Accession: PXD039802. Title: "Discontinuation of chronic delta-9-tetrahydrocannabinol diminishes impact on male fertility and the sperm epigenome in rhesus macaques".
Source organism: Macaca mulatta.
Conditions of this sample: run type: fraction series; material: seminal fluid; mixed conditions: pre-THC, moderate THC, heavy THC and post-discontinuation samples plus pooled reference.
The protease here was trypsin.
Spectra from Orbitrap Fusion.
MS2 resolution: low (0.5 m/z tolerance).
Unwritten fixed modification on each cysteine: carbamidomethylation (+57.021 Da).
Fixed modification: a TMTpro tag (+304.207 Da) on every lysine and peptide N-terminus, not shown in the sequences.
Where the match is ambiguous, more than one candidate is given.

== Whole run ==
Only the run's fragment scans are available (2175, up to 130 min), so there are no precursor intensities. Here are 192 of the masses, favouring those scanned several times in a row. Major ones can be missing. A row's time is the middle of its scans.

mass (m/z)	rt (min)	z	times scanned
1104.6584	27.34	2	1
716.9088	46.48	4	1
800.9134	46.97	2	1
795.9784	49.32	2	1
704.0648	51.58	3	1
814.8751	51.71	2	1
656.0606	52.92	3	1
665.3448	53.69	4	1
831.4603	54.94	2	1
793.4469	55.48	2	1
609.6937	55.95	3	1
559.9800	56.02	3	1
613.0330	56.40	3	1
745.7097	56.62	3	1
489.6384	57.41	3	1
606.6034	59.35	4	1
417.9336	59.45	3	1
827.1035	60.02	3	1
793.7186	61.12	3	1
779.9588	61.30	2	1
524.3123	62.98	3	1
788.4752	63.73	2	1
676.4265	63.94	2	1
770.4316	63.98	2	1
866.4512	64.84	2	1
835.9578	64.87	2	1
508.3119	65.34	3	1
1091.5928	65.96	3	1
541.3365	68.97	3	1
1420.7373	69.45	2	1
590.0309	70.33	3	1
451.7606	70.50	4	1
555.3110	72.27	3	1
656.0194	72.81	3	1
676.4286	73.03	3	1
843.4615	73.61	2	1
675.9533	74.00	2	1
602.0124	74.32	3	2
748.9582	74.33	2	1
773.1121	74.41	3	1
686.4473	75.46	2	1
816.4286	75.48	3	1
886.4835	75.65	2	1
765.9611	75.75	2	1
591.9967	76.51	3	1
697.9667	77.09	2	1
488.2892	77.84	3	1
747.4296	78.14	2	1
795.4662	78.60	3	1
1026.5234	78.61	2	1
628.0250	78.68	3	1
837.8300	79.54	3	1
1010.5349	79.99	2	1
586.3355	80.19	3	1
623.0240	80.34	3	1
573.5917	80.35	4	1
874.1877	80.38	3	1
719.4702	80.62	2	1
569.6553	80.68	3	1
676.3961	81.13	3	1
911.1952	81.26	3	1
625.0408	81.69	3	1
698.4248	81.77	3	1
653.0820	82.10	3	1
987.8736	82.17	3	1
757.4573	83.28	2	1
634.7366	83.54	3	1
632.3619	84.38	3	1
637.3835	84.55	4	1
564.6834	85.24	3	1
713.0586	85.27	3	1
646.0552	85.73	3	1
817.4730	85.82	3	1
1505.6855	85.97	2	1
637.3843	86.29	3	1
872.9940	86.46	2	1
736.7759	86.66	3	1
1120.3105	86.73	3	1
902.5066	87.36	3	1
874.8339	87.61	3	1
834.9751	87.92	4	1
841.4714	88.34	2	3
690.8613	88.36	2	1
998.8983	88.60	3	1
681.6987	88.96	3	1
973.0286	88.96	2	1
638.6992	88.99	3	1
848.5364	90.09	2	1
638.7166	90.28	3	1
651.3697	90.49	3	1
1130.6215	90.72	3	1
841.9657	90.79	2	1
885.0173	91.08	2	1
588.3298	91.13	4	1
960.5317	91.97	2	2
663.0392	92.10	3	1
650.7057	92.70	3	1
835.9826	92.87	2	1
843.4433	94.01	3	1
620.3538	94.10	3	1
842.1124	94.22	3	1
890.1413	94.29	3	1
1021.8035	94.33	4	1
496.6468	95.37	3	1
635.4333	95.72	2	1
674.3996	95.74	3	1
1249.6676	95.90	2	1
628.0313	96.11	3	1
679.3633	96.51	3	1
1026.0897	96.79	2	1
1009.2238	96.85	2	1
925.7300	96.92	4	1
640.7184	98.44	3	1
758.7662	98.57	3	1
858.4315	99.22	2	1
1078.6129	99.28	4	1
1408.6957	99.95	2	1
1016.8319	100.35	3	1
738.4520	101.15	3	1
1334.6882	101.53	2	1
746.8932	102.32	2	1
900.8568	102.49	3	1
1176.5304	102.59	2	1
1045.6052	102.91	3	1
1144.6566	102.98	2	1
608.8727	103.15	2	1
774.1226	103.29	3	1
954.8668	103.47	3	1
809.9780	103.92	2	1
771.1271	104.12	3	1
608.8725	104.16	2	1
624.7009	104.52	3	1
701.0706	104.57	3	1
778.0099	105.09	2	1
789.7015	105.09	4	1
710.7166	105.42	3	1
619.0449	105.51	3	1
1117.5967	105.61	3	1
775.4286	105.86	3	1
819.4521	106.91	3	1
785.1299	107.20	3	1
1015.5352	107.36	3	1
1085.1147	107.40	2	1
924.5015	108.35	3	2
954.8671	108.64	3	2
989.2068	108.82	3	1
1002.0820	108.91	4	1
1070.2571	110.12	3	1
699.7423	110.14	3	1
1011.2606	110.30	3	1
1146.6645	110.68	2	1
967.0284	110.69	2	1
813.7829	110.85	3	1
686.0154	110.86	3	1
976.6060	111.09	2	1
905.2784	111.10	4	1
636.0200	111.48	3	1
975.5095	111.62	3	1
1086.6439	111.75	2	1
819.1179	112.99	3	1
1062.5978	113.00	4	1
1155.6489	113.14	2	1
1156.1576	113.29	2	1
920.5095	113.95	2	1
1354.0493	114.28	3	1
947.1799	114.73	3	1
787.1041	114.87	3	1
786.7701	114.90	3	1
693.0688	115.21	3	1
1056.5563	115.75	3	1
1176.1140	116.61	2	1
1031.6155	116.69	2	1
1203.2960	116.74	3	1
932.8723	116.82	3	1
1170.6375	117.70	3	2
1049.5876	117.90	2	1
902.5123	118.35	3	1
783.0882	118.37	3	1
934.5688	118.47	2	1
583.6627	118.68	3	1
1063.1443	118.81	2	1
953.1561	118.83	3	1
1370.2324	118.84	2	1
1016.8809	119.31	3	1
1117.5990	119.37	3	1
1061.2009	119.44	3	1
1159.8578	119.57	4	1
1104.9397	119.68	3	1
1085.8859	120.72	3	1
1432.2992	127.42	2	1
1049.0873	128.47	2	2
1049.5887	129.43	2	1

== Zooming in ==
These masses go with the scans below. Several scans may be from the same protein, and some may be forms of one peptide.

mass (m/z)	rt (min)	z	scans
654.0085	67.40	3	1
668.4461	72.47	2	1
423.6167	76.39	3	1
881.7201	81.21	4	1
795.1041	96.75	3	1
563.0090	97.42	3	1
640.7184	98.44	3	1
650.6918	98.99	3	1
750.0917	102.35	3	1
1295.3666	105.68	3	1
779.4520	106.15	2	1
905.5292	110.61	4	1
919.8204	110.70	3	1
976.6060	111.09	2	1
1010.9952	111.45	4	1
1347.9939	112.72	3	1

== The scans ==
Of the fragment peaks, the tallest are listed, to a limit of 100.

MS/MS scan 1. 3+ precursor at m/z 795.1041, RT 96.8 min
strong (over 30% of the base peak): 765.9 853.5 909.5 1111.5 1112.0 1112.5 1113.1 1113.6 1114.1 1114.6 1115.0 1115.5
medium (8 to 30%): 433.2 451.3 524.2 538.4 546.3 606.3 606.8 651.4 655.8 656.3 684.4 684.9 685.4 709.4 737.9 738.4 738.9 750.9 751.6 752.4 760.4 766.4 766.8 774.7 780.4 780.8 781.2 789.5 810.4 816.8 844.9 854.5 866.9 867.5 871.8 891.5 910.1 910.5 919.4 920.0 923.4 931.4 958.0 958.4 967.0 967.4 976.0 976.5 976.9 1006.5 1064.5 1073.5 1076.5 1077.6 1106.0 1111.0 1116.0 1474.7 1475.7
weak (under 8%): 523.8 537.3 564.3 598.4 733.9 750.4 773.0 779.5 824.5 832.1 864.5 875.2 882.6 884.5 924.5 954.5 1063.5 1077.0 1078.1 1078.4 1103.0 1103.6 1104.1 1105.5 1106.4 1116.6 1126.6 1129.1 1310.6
Sequence: VNSMQTVFVGYGPTFK
P(correct): 0.90
Protein: Autotaxin (ENPP2, F6YGP1)
Peak annotations: 765.9 = b11²⁺, 853.5 = y5, 655.8 = b9²⁺, 684.4 = b10²⁺, 451.3 = y1, 606.3 = b8²⁺, 1064.5 = b7, 967.0 = b15²⁺, 789.5 = precursor-H2O³⁺, 854.5 = y5 M+1, 1073.5 = y7, 760.4 = y11²⁺, 598.4 = y2, 779.5 = y4-NH3, 864.5 = b5, 884.5 = b14-H2O²⁺, 1310.6 = b9, 537.3 = y7²⁺, 824.5 = y12²⁺

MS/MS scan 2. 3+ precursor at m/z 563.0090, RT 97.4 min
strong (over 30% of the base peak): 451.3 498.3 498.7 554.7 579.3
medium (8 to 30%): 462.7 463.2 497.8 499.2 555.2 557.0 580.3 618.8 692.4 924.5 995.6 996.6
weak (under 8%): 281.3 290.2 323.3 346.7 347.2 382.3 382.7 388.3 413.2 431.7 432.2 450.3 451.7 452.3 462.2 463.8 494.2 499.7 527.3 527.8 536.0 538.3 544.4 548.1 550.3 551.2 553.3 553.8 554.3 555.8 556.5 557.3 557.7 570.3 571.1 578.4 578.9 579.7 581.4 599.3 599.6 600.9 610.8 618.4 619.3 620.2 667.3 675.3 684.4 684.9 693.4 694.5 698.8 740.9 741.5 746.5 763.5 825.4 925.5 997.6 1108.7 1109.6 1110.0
Sequence: EIFMVALQK
P(correct): 0.99
Protein: Proteasome activator complex subunit 4 (PSME4, H9ET09)
Peak annotations: 498.3 = b6²⁺, 554.7 = b7²⁺, 579.3 = y2, 451.3 = y1, 462.7 = b5²⁺, 995.6 = b6, 557.0 = precursor-H2O³⁺, 924.5 = b5, 497.8 = y6²⁺, 618.8 = b8²⁺, 692.4 = y3, 996.6 = b6 M+1, 346.7 = y3²⁺, 925.5 = b5 M+1, 825.4 = b4, 290.2 = y2²⁺, 1108.7 = b7, 382.3 = y4²⁺, 763.5 = y4, 693.4 = y3 M+1, 413.2 = b4²⁺, 1109.6 = b7 M+1

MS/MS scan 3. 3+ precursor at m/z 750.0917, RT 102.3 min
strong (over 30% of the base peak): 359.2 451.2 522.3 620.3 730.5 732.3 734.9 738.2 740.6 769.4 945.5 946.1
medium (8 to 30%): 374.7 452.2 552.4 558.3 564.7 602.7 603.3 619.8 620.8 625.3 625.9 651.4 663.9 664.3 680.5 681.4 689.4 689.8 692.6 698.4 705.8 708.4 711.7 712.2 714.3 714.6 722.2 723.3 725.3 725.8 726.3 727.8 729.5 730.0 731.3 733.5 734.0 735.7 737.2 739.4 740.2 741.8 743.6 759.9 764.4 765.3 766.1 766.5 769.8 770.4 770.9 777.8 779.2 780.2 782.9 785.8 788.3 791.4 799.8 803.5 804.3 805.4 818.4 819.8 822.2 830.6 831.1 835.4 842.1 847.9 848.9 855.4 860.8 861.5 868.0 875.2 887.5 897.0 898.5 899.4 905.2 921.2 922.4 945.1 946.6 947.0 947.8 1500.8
Sequence: GFLFPPYLSSSPEAK
P(correct): 0.99
Protein: Autotaxin (ENPP2, F6YGP1)
Peak annotations: 945.5 = b6-H2O, 769.4 = b4, 451.2 = y1, 620.3 = b8²⁺, 740.6 = y11²⁺, 522.3 = y2, 663.9 = b9²⁺, 899.4 = b14²⁺, 452.2 = y1 M+1, 835.4 = y5, 651.4 = y3, 818.4 = y5-NH3, 1500.8 = b11, 922.4 = y6

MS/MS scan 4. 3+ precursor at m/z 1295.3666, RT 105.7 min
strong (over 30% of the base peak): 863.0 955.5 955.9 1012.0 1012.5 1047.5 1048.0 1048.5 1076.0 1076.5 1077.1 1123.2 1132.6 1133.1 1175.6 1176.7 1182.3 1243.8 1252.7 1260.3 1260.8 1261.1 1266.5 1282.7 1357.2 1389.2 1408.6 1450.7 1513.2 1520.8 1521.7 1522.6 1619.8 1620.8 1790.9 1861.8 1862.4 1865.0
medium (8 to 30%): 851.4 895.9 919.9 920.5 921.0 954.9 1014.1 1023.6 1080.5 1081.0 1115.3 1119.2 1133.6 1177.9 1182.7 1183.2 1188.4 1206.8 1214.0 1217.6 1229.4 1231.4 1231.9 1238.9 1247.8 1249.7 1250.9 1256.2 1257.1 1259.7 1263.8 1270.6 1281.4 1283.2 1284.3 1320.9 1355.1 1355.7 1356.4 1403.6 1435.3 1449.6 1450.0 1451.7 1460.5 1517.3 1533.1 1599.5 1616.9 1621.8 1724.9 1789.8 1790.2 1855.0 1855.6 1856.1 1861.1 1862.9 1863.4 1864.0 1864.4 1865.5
Sequence: KLVNSVAGCADDALAGLVACN(+0.98)PNLQLLQGHR
P(correct): 0.60
Competing matches: KLVNSVAGCADDALAGLVACNPN(+0.98)LQLLQGHR - 0.10; KLVNSVAGCADDALAGLVACNPNLQLLQ(+0.98)GHR - 0.05; KLVNSVAGCADDALAGLVACNPNLQ(+0.98)LLQGHR - 0.05; anything else - 0.20
Protein: Triokinase/FMN cyclase (TKFC, A0A1D5QHT8)
Peak annotations for the leading candidate: 1175.6 = y10, 1076.5 = b16²⁺, 1521.7 = y13, 1012.5 = y29³⁺ or b14²⁺, 1620.8 = y14, 1790.9 = y16, 1861.8 = y17, 1048.0 = b15²⁺, 1176.7 = y10 M+1, 1133.1 = b17²⁺, 1282.7 = y24²⁺, 1182.3 = b18²⁺, 1522.6 = y13 M+1, 955.5 = b13²⁺, 1450.7 = y12, 1355.1 = b21²⁺, 1249.7 = b6, 1081.0 = y20²⁺, 1517.3 = b24²⁺, 895.9 = y16²⁺, 919.9 = b12²⁺, 1250.9 = b6 M+1, 1320.9 = b7, 1855.6 = b30²⁺, 851.4 = y7, 1621.8 = y14 M+1, 1217.6 = b19²⁺, 1451.7 = y12 M+1, 1023.6 = y19²⁺, 1403.6 = b22²⁺

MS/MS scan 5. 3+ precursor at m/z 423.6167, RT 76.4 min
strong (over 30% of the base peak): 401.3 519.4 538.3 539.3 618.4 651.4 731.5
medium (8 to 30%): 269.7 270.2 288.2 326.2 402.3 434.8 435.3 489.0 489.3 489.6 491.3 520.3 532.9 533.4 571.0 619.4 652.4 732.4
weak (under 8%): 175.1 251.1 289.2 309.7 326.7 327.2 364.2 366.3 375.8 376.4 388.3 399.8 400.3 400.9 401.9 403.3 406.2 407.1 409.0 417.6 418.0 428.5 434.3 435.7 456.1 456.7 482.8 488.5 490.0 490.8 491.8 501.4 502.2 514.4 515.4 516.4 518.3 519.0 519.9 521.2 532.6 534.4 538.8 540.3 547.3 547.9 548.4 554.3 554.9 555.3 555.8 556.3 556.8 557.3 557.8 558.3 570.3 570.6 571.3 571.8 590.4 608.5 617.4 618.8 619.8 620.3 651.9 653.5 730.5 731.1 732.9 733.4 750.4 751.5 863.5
Sequence: TLVLHLLR
P(correct): 0.99
Protein: ADAM metallopeptidase domain 7 (ADAM7, A0A5K1VF20)
Peak annotations: 538.3 = y4, 618.4 = b3, 519.4 = b2, 401.3 = y3, 731.5 = b4, 651.4 = y5, 269.7 = y4²⁺, 326.2 = y5²⁺, 434.8 = b5²⁺, 732.4 = b4 M+1, 288.2 = y2, 491.3 = a2 or b6²⁺, 406.2 = b1, 375.8 = y6²⁺, 547.9 = b7²⁺, 750.4 = y6, 590.4 = a3, 501.4 = b2-H2O, 863.5 = y7, 175.1 = y1, 366.3 = b4²⁺, 751.5 = y6 M+1, 407.1 = b1 M+1, 502.2 = b2-H2O M+1

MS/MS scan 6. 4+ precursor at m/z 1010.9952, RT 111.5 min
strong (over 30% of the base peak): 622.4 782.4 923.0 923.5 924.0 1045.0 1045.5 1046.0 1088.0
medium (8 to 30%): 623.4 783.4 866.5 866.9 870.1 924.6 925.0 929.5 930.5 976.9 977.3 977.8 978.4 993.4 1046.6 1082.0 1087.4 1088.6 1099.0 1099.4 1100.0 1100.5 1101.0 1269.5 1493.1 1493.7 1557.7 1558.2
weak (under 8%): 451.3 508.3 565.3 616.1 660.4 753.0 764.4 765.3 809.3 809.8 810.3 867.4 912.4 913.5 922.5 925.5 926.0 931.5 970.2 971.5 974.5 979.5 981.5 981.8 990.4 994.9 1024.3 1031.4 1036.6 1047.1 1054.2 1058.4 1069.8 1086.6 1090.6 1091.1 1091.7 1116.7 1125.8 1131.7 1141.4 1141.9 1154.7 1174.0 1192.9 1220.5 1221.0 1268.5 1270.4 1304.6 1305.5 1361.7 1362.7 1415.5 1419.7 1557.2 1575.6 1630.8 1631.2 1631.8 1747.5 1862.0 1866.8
Sequence: DYKPTCMLNIPFPCNFDDFQFCGNK
P(correct): 0.99
Protein: ADAM metallopeptidase domain 7 (ADAM7, A0A5K1VF20)
Peak annotations: 923.5 = b10²⁺, 1045.5 = b12²⁺, 782.4 = y4, 622.4 = y3, 1099.4 = y15²⁺, 929.5 = y5, 977.3 = y13²⁺, 866.9 = b9²⁺, 930.5 = y5 M+1, 783.4 = y4 M+1, 1269.5 = y18²⁺, 623.4 = y3 M+1, 1493.1 = b19²⁺, 451.3 = y1, 765.3 = y4-NH3, 912.4 = y5-NH3, 764.4 = y4-H2O, 753.0 = b7²⁺, 1361.7 = b17²⁺

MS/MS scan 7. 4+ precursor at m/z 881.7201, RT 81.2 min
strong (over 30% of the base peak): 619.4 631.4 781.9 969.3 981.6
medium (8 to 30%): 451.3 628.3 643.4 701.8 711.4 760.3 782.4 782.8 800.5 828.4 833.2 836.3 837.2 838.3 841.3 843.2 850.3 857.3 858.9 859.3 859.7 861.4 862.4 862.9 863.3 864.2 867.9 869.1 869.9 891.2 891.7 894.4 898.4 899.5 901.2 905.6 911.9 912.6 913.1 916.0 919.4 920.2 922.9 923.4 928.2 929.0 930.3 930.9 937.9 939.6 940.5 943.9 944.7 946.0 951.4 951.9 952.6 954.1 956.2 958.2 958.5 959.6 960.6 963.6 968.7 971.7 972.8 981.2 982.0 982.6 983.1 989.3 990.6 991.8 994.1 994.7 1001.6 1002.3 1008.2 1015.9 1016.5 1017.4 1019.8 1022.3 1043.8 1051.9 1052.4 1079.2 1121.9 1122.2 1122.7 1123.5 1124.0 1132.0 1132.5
Sequence: RPNCYLFFCPNEEACPLKPAK
P(correct): 0.99
Protein: MANSC domain containing 1 (MANSC1, A0A1D5R7E9)
Peak annotations: 969.3 = b18³⁺, 619.4 = y3, 631.4 = y6²⁺, 981.6 = y12²⁺, 781.9 = b9²⁺, 1132.0 = b15²⁺, 451.3 = y1

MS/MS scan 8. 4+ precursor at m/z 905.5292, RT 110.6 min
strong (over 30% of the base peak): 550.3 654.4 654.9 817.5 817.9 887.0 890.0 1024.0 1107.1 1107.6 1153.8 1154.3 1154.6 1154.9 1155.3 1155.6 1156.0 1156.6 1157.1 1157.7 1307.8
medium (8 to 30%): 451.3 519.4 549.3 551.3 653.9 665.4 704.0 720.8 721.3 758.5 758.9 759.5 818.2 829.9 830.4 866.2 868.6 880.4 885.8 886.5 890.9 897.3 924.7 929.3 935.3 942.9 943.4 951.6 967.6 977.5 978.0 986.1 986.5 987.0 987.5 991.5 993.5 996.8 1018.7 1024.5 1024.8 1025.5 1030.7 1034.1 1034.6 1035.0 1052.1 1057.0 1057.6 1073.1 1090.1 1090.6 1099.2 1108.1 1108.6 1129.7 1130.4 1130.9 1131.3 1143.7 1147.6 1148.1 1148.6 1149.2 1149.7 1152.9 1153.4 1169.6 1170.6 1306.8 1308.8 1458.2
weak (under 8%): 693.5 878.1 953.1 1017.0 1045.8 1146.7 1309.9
Sequence: VDFTLSSDRDFALLSLQVPLKDVK
P(correct): 0.99
Protein: Putative: complement C4-A isoform 1 (C4A, H9FF97)
Peak annotations: 654.4 = y12³⁺ or y6²⁺, 1307.8 = y6, 1107.1 = b17²⁺, 1024.0 = b22³⁺, 817.5 = y16³⁺, 550.3 = y2, 451.3 = y1, 720.8 = b10²⁺, 1308.8 = y6 M+1, 829.9 = b12²⁺, 986.5 = b15²⁺, 1147.6 = y15²⁺ or b18-H2O²⁺, 886.5 = b13²⁺, 665.4 = y3, 942.9 = b14²⁺, 551.3 = y2 M+1, 924.7 = y11²⁺, 1090.1 = y14²⁺, 519.4 = b2, 1169.6 = b8, 880.4 = b5, 967.6 = b6, 1017.0 = y13²⁺

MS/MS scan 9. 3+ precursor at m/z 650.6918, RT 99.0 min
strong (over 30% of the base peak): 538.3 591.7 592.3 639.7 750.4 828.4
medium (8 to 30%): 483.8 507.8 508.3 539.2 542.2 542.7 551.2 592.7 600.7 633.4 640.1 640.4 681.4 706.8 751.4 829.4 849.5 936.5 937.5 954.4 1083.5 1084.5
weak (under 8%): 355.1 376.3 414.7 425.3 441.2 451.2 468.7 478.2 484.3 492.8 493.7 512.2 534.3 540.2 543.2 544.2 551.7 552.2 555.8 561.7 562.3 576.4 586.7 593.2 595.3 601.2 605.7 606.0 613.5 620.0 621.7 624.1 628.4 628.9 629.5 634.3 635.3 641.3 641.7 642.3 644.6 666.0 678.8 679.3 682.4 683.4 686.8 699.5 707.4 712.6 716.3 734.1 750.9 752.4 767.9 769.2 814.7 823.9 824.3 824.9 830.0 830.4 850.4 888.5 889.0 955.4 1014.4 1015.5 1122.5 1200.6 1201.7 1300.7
Sequence: AGTFFWSVVIPHER
P(correct): 0.99
Protein: Autotaxin (ENPP2, F6YGP1)
Peak annotations: 538.3 = y4, 591.7 = b8-H2O²⁺, 750.4 = y6, 828.4 = b5, 539.2 = y4 M+1, 681.4 = b4, 507.8 = b6²⁺, 936.5 = y8, 551.2 = b7²⁺, 1083.5 = b7-H2O, 542.2 = b7-H2O²⁺, 829.4 = b5 M+1, 849.5 = y7, 937.5 = y8 M+1, 1084.5 = b7-H2O M+1, 706.8 = b10²⁺, 600.7 = b8²⁺, 633.4 = y5-H2O, 682.4 = b4 M+1, 1014.4 = b6, 850.4 = y7 M+1, 561.7 = y9²⁺, 1200.6 = b8, 888.5 = b13²⁺, 534.3 = b3, 441.2 = y3, 468.7 = y8²⁺, 823.9 = b12²⁺, 425.3 = y7²⁺, 1122.5 = y9, 1201.7 = b8 M+1

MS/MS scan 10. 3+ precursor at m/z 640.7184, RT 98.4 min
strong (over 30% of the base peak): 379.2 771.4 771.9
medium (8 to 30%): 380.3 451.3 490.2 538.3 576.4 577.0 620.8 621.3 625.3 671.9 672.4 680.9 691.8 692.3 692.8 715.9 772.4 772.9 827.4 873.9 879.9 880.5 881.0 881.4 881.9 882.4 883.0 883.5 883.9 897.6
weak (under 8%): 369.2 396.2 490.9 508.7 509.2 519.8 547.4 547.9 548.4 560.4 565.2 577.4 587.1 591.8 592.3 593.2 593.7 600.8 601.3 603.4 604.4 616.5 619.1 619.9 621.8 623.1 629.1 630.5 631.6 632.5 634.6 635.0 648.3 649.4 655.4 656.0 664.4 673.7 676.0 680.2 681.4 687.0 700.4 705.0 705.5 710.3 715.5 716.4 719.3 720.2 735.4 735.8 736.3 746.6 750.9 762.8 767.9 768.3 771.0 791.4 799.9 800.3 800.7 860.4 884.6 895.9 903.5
Sequence: VRPPLIIFSVDGFR
P(correct): 0.95
Protein: Autotaxin (ENPP2, F6YGP1)
Peak annotations: 771.4 = b11²⁺, 379.2 = y3, 576.4 = y5-NH3, 380.3 = y3 M+1, 621.3 = b8²⁺, 680.9 = y12²⁺, 827.4 = y7, 560.4 = b2

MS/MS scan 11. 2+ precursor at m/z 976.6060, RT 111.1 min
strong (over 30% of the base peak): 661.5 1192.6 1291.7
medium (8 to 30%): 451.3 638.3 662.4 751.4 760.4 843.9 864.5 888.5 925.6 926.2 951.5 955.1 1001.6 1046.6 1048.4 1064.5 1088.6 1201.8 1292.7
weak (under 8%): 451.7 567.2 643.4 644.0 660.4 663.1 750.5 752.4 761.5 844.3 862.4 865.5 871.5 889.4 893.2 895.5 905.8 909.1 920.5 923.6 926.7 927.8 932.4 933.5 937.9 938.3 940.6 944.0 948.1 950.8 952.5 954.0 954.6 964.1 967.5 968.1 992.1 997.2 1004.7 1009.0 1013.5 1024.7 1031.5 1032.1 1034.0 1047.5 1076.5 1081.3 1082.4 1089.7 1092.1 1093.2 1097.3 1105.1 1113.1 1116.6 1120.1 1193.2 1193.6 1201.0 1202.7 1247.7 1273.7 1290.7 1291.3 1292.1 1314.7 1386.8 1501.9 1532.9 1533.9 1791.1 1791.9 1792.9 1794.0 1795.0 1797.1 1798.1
Sequence: DFALLSLQVPLK
P(correct): 0.99
Protein: Putative: complement C4-A isoform 1 (C4A, H9FF97)
Peak annotations: 661.5 = y3, 1291.7 = b9, 1192.6 = b8, 864.5 = b5, 1088.6 = y7, 760.4 = y4, 888.5 = y5, 662.4 = y3 M+1, 751.4 = b4, 1046.6 = b7-H2O, 951.5 = b6, 1064.5 = b7, 638.3 = b3, 451.3 = y1, 1001.6 = y6, 1201.8 = y8, 933.5 = b6-H2O, 761.5 = y4 M+1, 1532.9 = y11, 1501.9 = b11, 1089.7 = y7 M+1, 865.5 = b5 M+1, 1047.5 = b7-H2O M+1, 871.5 = y5-NH3, 1202.7 = y8 M+1, 643.4 = y3-H2O, 567.2 = b2, 752.4 = b4 M+1, 1533.9 = y11 M+1, 1314.7 = y9, 1273.7 = b9-H2O, 952.5 = b6 M+1, 889.4 = y5 M+1

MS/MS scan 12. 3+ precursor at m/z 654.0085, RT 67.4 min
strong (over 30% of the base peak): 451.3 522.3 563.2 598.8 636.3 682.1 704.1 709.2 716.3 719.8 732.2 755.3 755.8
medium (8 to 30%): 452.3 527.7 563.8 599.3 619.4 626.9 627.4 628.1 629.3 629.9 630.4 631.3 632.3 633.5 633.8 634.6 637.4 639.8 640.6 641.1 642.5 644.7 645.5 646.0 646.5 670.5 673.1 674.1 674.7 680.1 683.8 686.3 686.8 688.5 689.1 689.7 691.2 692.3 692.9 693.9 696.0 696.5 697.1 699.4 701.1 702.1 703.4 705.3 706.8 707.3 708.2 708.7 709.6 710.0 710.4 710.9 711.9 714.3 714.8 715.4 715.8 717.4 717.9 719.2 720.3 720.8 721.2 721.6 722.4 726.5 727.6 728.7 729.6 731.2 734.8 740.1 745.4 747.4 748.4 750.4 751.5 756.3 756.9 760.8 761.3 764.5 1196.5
Sequence: MSWSEEAAQNAK
P(correct): 0.90
Protein: Cysteine-rich secretory protein 1 (CRISP1, Q9XSD3)
Peak annotations: 755.3 = b11²⁺, 598.8 = b8²⁺, 451.3 = y1, 563.2 = b7²⁺, 636.3 = y3, 522.3 = y2, 719.8 = b10²⁺ or y10²⁺, 709.2 = b3, 637.4 = y3 M+1, 527.7 = b6²⁺, 764.5 = y4, 452.3 = y1 M+1, 1196.5 = b8

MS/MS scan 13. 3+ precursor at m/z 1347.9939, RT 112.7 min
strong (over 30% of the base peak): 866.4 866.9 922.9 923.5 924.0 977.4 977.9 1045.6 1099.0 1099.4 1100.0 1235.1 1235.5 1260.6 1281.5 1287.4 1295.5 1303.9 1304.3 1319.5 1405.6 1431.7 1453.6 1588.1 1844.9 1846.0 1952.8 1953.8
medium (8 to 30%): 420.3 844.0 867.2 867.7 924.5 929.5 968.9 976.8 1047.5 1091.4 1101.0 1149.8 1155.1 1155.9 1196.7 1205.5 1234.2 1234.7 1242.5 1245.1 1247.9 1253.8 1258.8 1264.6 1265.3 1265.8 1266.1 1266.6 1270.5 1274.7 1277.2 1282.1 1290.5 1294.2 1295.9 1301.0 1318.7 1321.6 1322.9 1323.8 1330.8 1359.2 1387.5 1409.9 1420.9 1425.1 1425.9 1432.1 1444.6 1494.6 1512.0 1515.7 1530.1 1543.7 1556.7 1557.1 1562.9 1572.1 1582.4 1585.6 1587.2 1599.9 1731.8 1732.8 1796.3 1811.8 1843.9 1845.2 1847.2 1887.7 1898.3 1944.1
Sequence: DYKPTCMLNIPFPCNFDDFQFCGNK with an M+1 precursor
P(correct): 0.35
Competing matches: DYKPTCMLN(+0.98)IPFPCNFDDFQFCGNK - 0.10; DYKPTCMLNIPFPCN(+0.98)FDDFQFCGNK - 0.05; DYKPTCMLNIPFPCNFDDFQ(+0.98)FCGNK - 0.05; anything else - 0.45
Protein: ADAM metallopeptidase domain 7 (ADAM7, A0A5K1VF20), if the peptide is right
Peak annotations for the leading candidate: 922.9 = b10²⁺, 1099.4 = y15²⁺, 866.4 = b9²⁺, 1844.9 = b10, 1952.8 = y13, 1953.8 = y13 M+1, 1304.3 = b16²⁺, 1045.6 = b12²⁺, 977.4 = y13²⁺, 1319.5 = y8, 1731.8 = b9, 1556.7 = b20²⁺, 1155.9 = y16²⁺, 1599.9 = b8-H2O, 1196.7 = b5-NH3, 1811.8 = y24²⁺, 929.5 = y5, 1732.8 = b9 M+1, 420.3 = b1

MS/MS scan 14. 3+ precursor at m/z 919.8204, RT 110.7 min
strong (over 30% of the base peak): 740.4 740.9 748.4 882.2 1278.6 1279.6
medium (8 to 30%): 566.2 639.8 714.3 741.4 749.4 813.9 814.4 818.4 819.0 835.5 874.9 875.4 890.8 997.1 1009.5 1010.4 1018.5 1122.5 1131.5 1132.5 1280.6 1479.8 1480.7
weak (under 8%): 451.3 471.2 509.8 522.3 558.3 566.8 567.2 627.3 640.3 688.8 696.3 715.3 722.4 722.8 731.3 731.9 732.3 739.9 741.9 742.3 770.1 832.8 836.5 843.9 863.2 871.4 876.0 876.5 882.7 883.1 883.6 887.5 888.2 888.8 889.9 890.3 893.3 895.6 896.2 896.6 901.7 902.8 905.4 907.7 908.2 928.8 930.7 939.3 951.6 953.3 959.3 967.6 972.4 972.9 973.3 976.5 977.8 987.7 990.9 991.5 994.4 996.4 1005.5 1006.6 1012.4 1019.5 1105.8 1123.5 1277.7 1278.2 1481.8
Compared with scan 3, the neutral mass is about 509.19 Da heavier. The peaks in common include that scan's y1, y2, y5 and y11²⁺. Shifted by that mass: scan 3's b4 to 1278.6 (b8 here).
Sequence: QMSYGFLFPPYLSSSPEAK
P(correct): 0.99
Protein: Autotaxin (ENPP2, F6YGP1)
Peak annotations: 1278.6 = b8, 740.4 = y11²⁺, 1279.6 = b8 M+1, 748.4 = y4, 749.4 = y4 M+1, 1479.8 = y11, 1009.5 = y7, 875.4 = b12²⁺, 1131.5 = b7, 1480.7 = y11 M+1, 566.2 = b7²⁺, 835.5 = y5, 813.9 = y12²⁺, 639.8 = b8²⁺, 1122.5 = y8, 1132.5 = b7 M+1, 818.4 = b11²⁺ or y5-NH3, 1010.4 = y7 M+1, 1018.5 = b6, 451.3 = y1, 1123.5 = y8 M+1, 836.5 = y5 M+1, 1005.5 = b15²⁺, 871.4 = b5, 522.3 = y2, 991.5 = y7-H2O, 1019.5 = b6 M+1

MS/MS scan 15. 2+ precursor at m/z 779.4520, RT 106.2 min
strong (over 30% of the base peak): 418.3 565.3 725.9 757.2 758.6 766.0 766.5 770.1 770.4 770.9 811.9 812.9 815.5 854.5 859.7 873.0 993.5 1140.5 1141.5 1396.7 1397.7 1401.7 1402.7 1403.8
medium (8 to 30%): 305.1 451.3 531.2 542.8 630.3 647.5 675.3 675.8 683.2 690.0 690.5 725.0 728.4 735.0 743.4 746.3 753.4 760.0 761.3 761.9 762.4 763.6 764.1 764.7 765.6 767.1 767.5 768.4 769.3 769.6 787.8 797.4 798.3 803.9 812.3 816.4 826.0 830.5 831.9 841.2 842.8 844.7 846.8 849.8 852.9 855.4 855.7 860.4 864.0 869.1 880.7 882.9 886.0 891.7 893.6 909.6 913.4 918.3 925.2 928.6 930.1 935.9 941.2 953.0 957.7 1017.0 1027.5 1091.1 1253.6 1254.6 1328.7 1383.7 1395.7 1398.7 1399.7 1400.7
Sequence: LFYSLVGAVER
P(correct): 0.99
Protein: Calaxin (CLXN, F7C9E2)
Peak annotations: 1140.5 = y10, 993.5 = y9, 418.3 = b1, 770.4 = precursor-H2O²⁺, 565.3 = b2, 1141.5 = y10 M+1, 815.5 = b4, 830.5 = y8, 630.3 = y6, 728.4 = b3, 531.2 = y5, 1383.7 = b10, 743.4 = y7, 928.6 = b5, 797.4 = b4-H2O

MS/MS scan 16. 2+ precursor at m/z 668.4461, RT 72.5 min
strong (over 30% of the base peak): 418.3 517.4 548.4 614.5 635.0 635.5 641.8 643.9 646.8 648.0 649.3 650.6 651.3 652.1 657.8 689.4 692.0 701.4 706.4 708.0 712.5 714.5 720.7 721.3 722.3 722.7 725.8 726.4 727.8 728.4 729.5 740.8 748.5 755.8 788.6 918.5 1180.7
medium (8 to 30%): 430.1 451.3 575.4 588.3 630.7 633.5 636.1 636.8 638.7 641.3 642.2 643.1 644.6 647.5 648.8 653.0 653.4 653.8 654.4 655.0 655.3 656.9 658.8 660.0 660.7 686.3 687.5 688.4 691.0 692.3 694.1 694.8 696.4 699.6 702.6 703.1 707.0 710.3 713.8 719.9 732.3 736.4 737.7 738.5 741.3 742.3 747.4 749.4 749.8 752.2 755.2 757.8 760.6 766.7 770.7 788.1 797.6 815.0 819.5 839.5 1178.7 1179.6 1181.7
Sequence: LVALSPK
P(correct): 0.90
Protein: Corticosteroid-binding globulin (SERPINA6, F7F6V9)
Peak annotations: 548.4 = y2, 635.5 = y3, 918.5 = y6, 748.5 = y4, 788.6 = b5, 701.4 = b4, 418.3 = b1, 517.4 = b2, 588.3 = b3, 819.5 = y5, 451.3 = y1, 749.4 = y4 M+1, 702.6 = b4 M+1

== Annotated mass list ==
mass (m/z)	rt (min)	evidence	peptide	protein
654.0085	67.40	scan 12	MSWSEEAAQNAK	CRISP1
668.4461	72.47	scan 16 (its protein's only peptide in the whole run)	LVALSPK	SERPINA6 (rests on one peptide)
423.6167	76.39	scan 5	TLVLHLLR	ADAM7
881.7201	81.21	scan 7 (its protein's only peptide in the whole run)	RPNCYLFFCPNEEACPLKPAK	MANSC1 (rests on one peptide)
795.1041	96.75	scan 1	VNSMQTVFVGYGPTFK	ENPP2
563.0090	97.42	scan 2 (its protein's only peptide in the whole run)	EIFMVALQK	PSME4 (rests on one peptide)
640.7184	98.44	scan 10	VRPPLIIFSVDGFR	ENPP2
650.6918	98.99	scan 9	AGTFFWSVVIPHER	ENPP2
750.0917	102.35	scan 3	GFLFPPYLSSSPEAK	ENPP2
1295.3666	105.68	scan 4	KLVNSVAGCADDALAGLVACN(+0.98)PNLQLLQGHR (site uncertain)	TKFC
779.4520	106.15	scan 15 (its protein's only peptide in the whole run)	LFYSLVGAVER	CLXN (rests on one peptide)
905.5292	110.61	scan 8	VDFTLSSDRDFALLSLQVPLKDVK	C4A
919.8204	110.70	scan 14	QMSYGFLFPPYLSSSPEAK	ENPP2
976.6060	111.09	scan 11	DFALLSLQVPLK	C4A
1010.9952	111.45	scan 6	DYKPTCMLNIPFPCNFDDFQFCGNK	ADAM7
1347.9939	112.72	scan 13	DYKPTCMLNIPFPCNFDDFQFCGNK with an M+1 precursor (only a guess)	ADAM7, if the peptide is right

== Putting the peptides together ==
- Scans 1, 3, 9, 10 and 14: 5 peptides of Autotaxin (ENPP2, F6YGP1). These scans cover residues 256-269, 365-378, 627-642 and 846-864 of its 1034 residues.
- Scans 5 and 6: 2 peptides of ADAM metallopeptidase domain 7 (ADAM7, A0A5K1VF20). These scans cover residues 69-76 and 384-408 of its 776 residues. Scan 13 may belong here too.
- Scans 8 and 11: 2 peptides of Putative: complement C4-A isoform 1 (C4A, H9FF97). These scans cover residues 47-70 of its 1692 residues.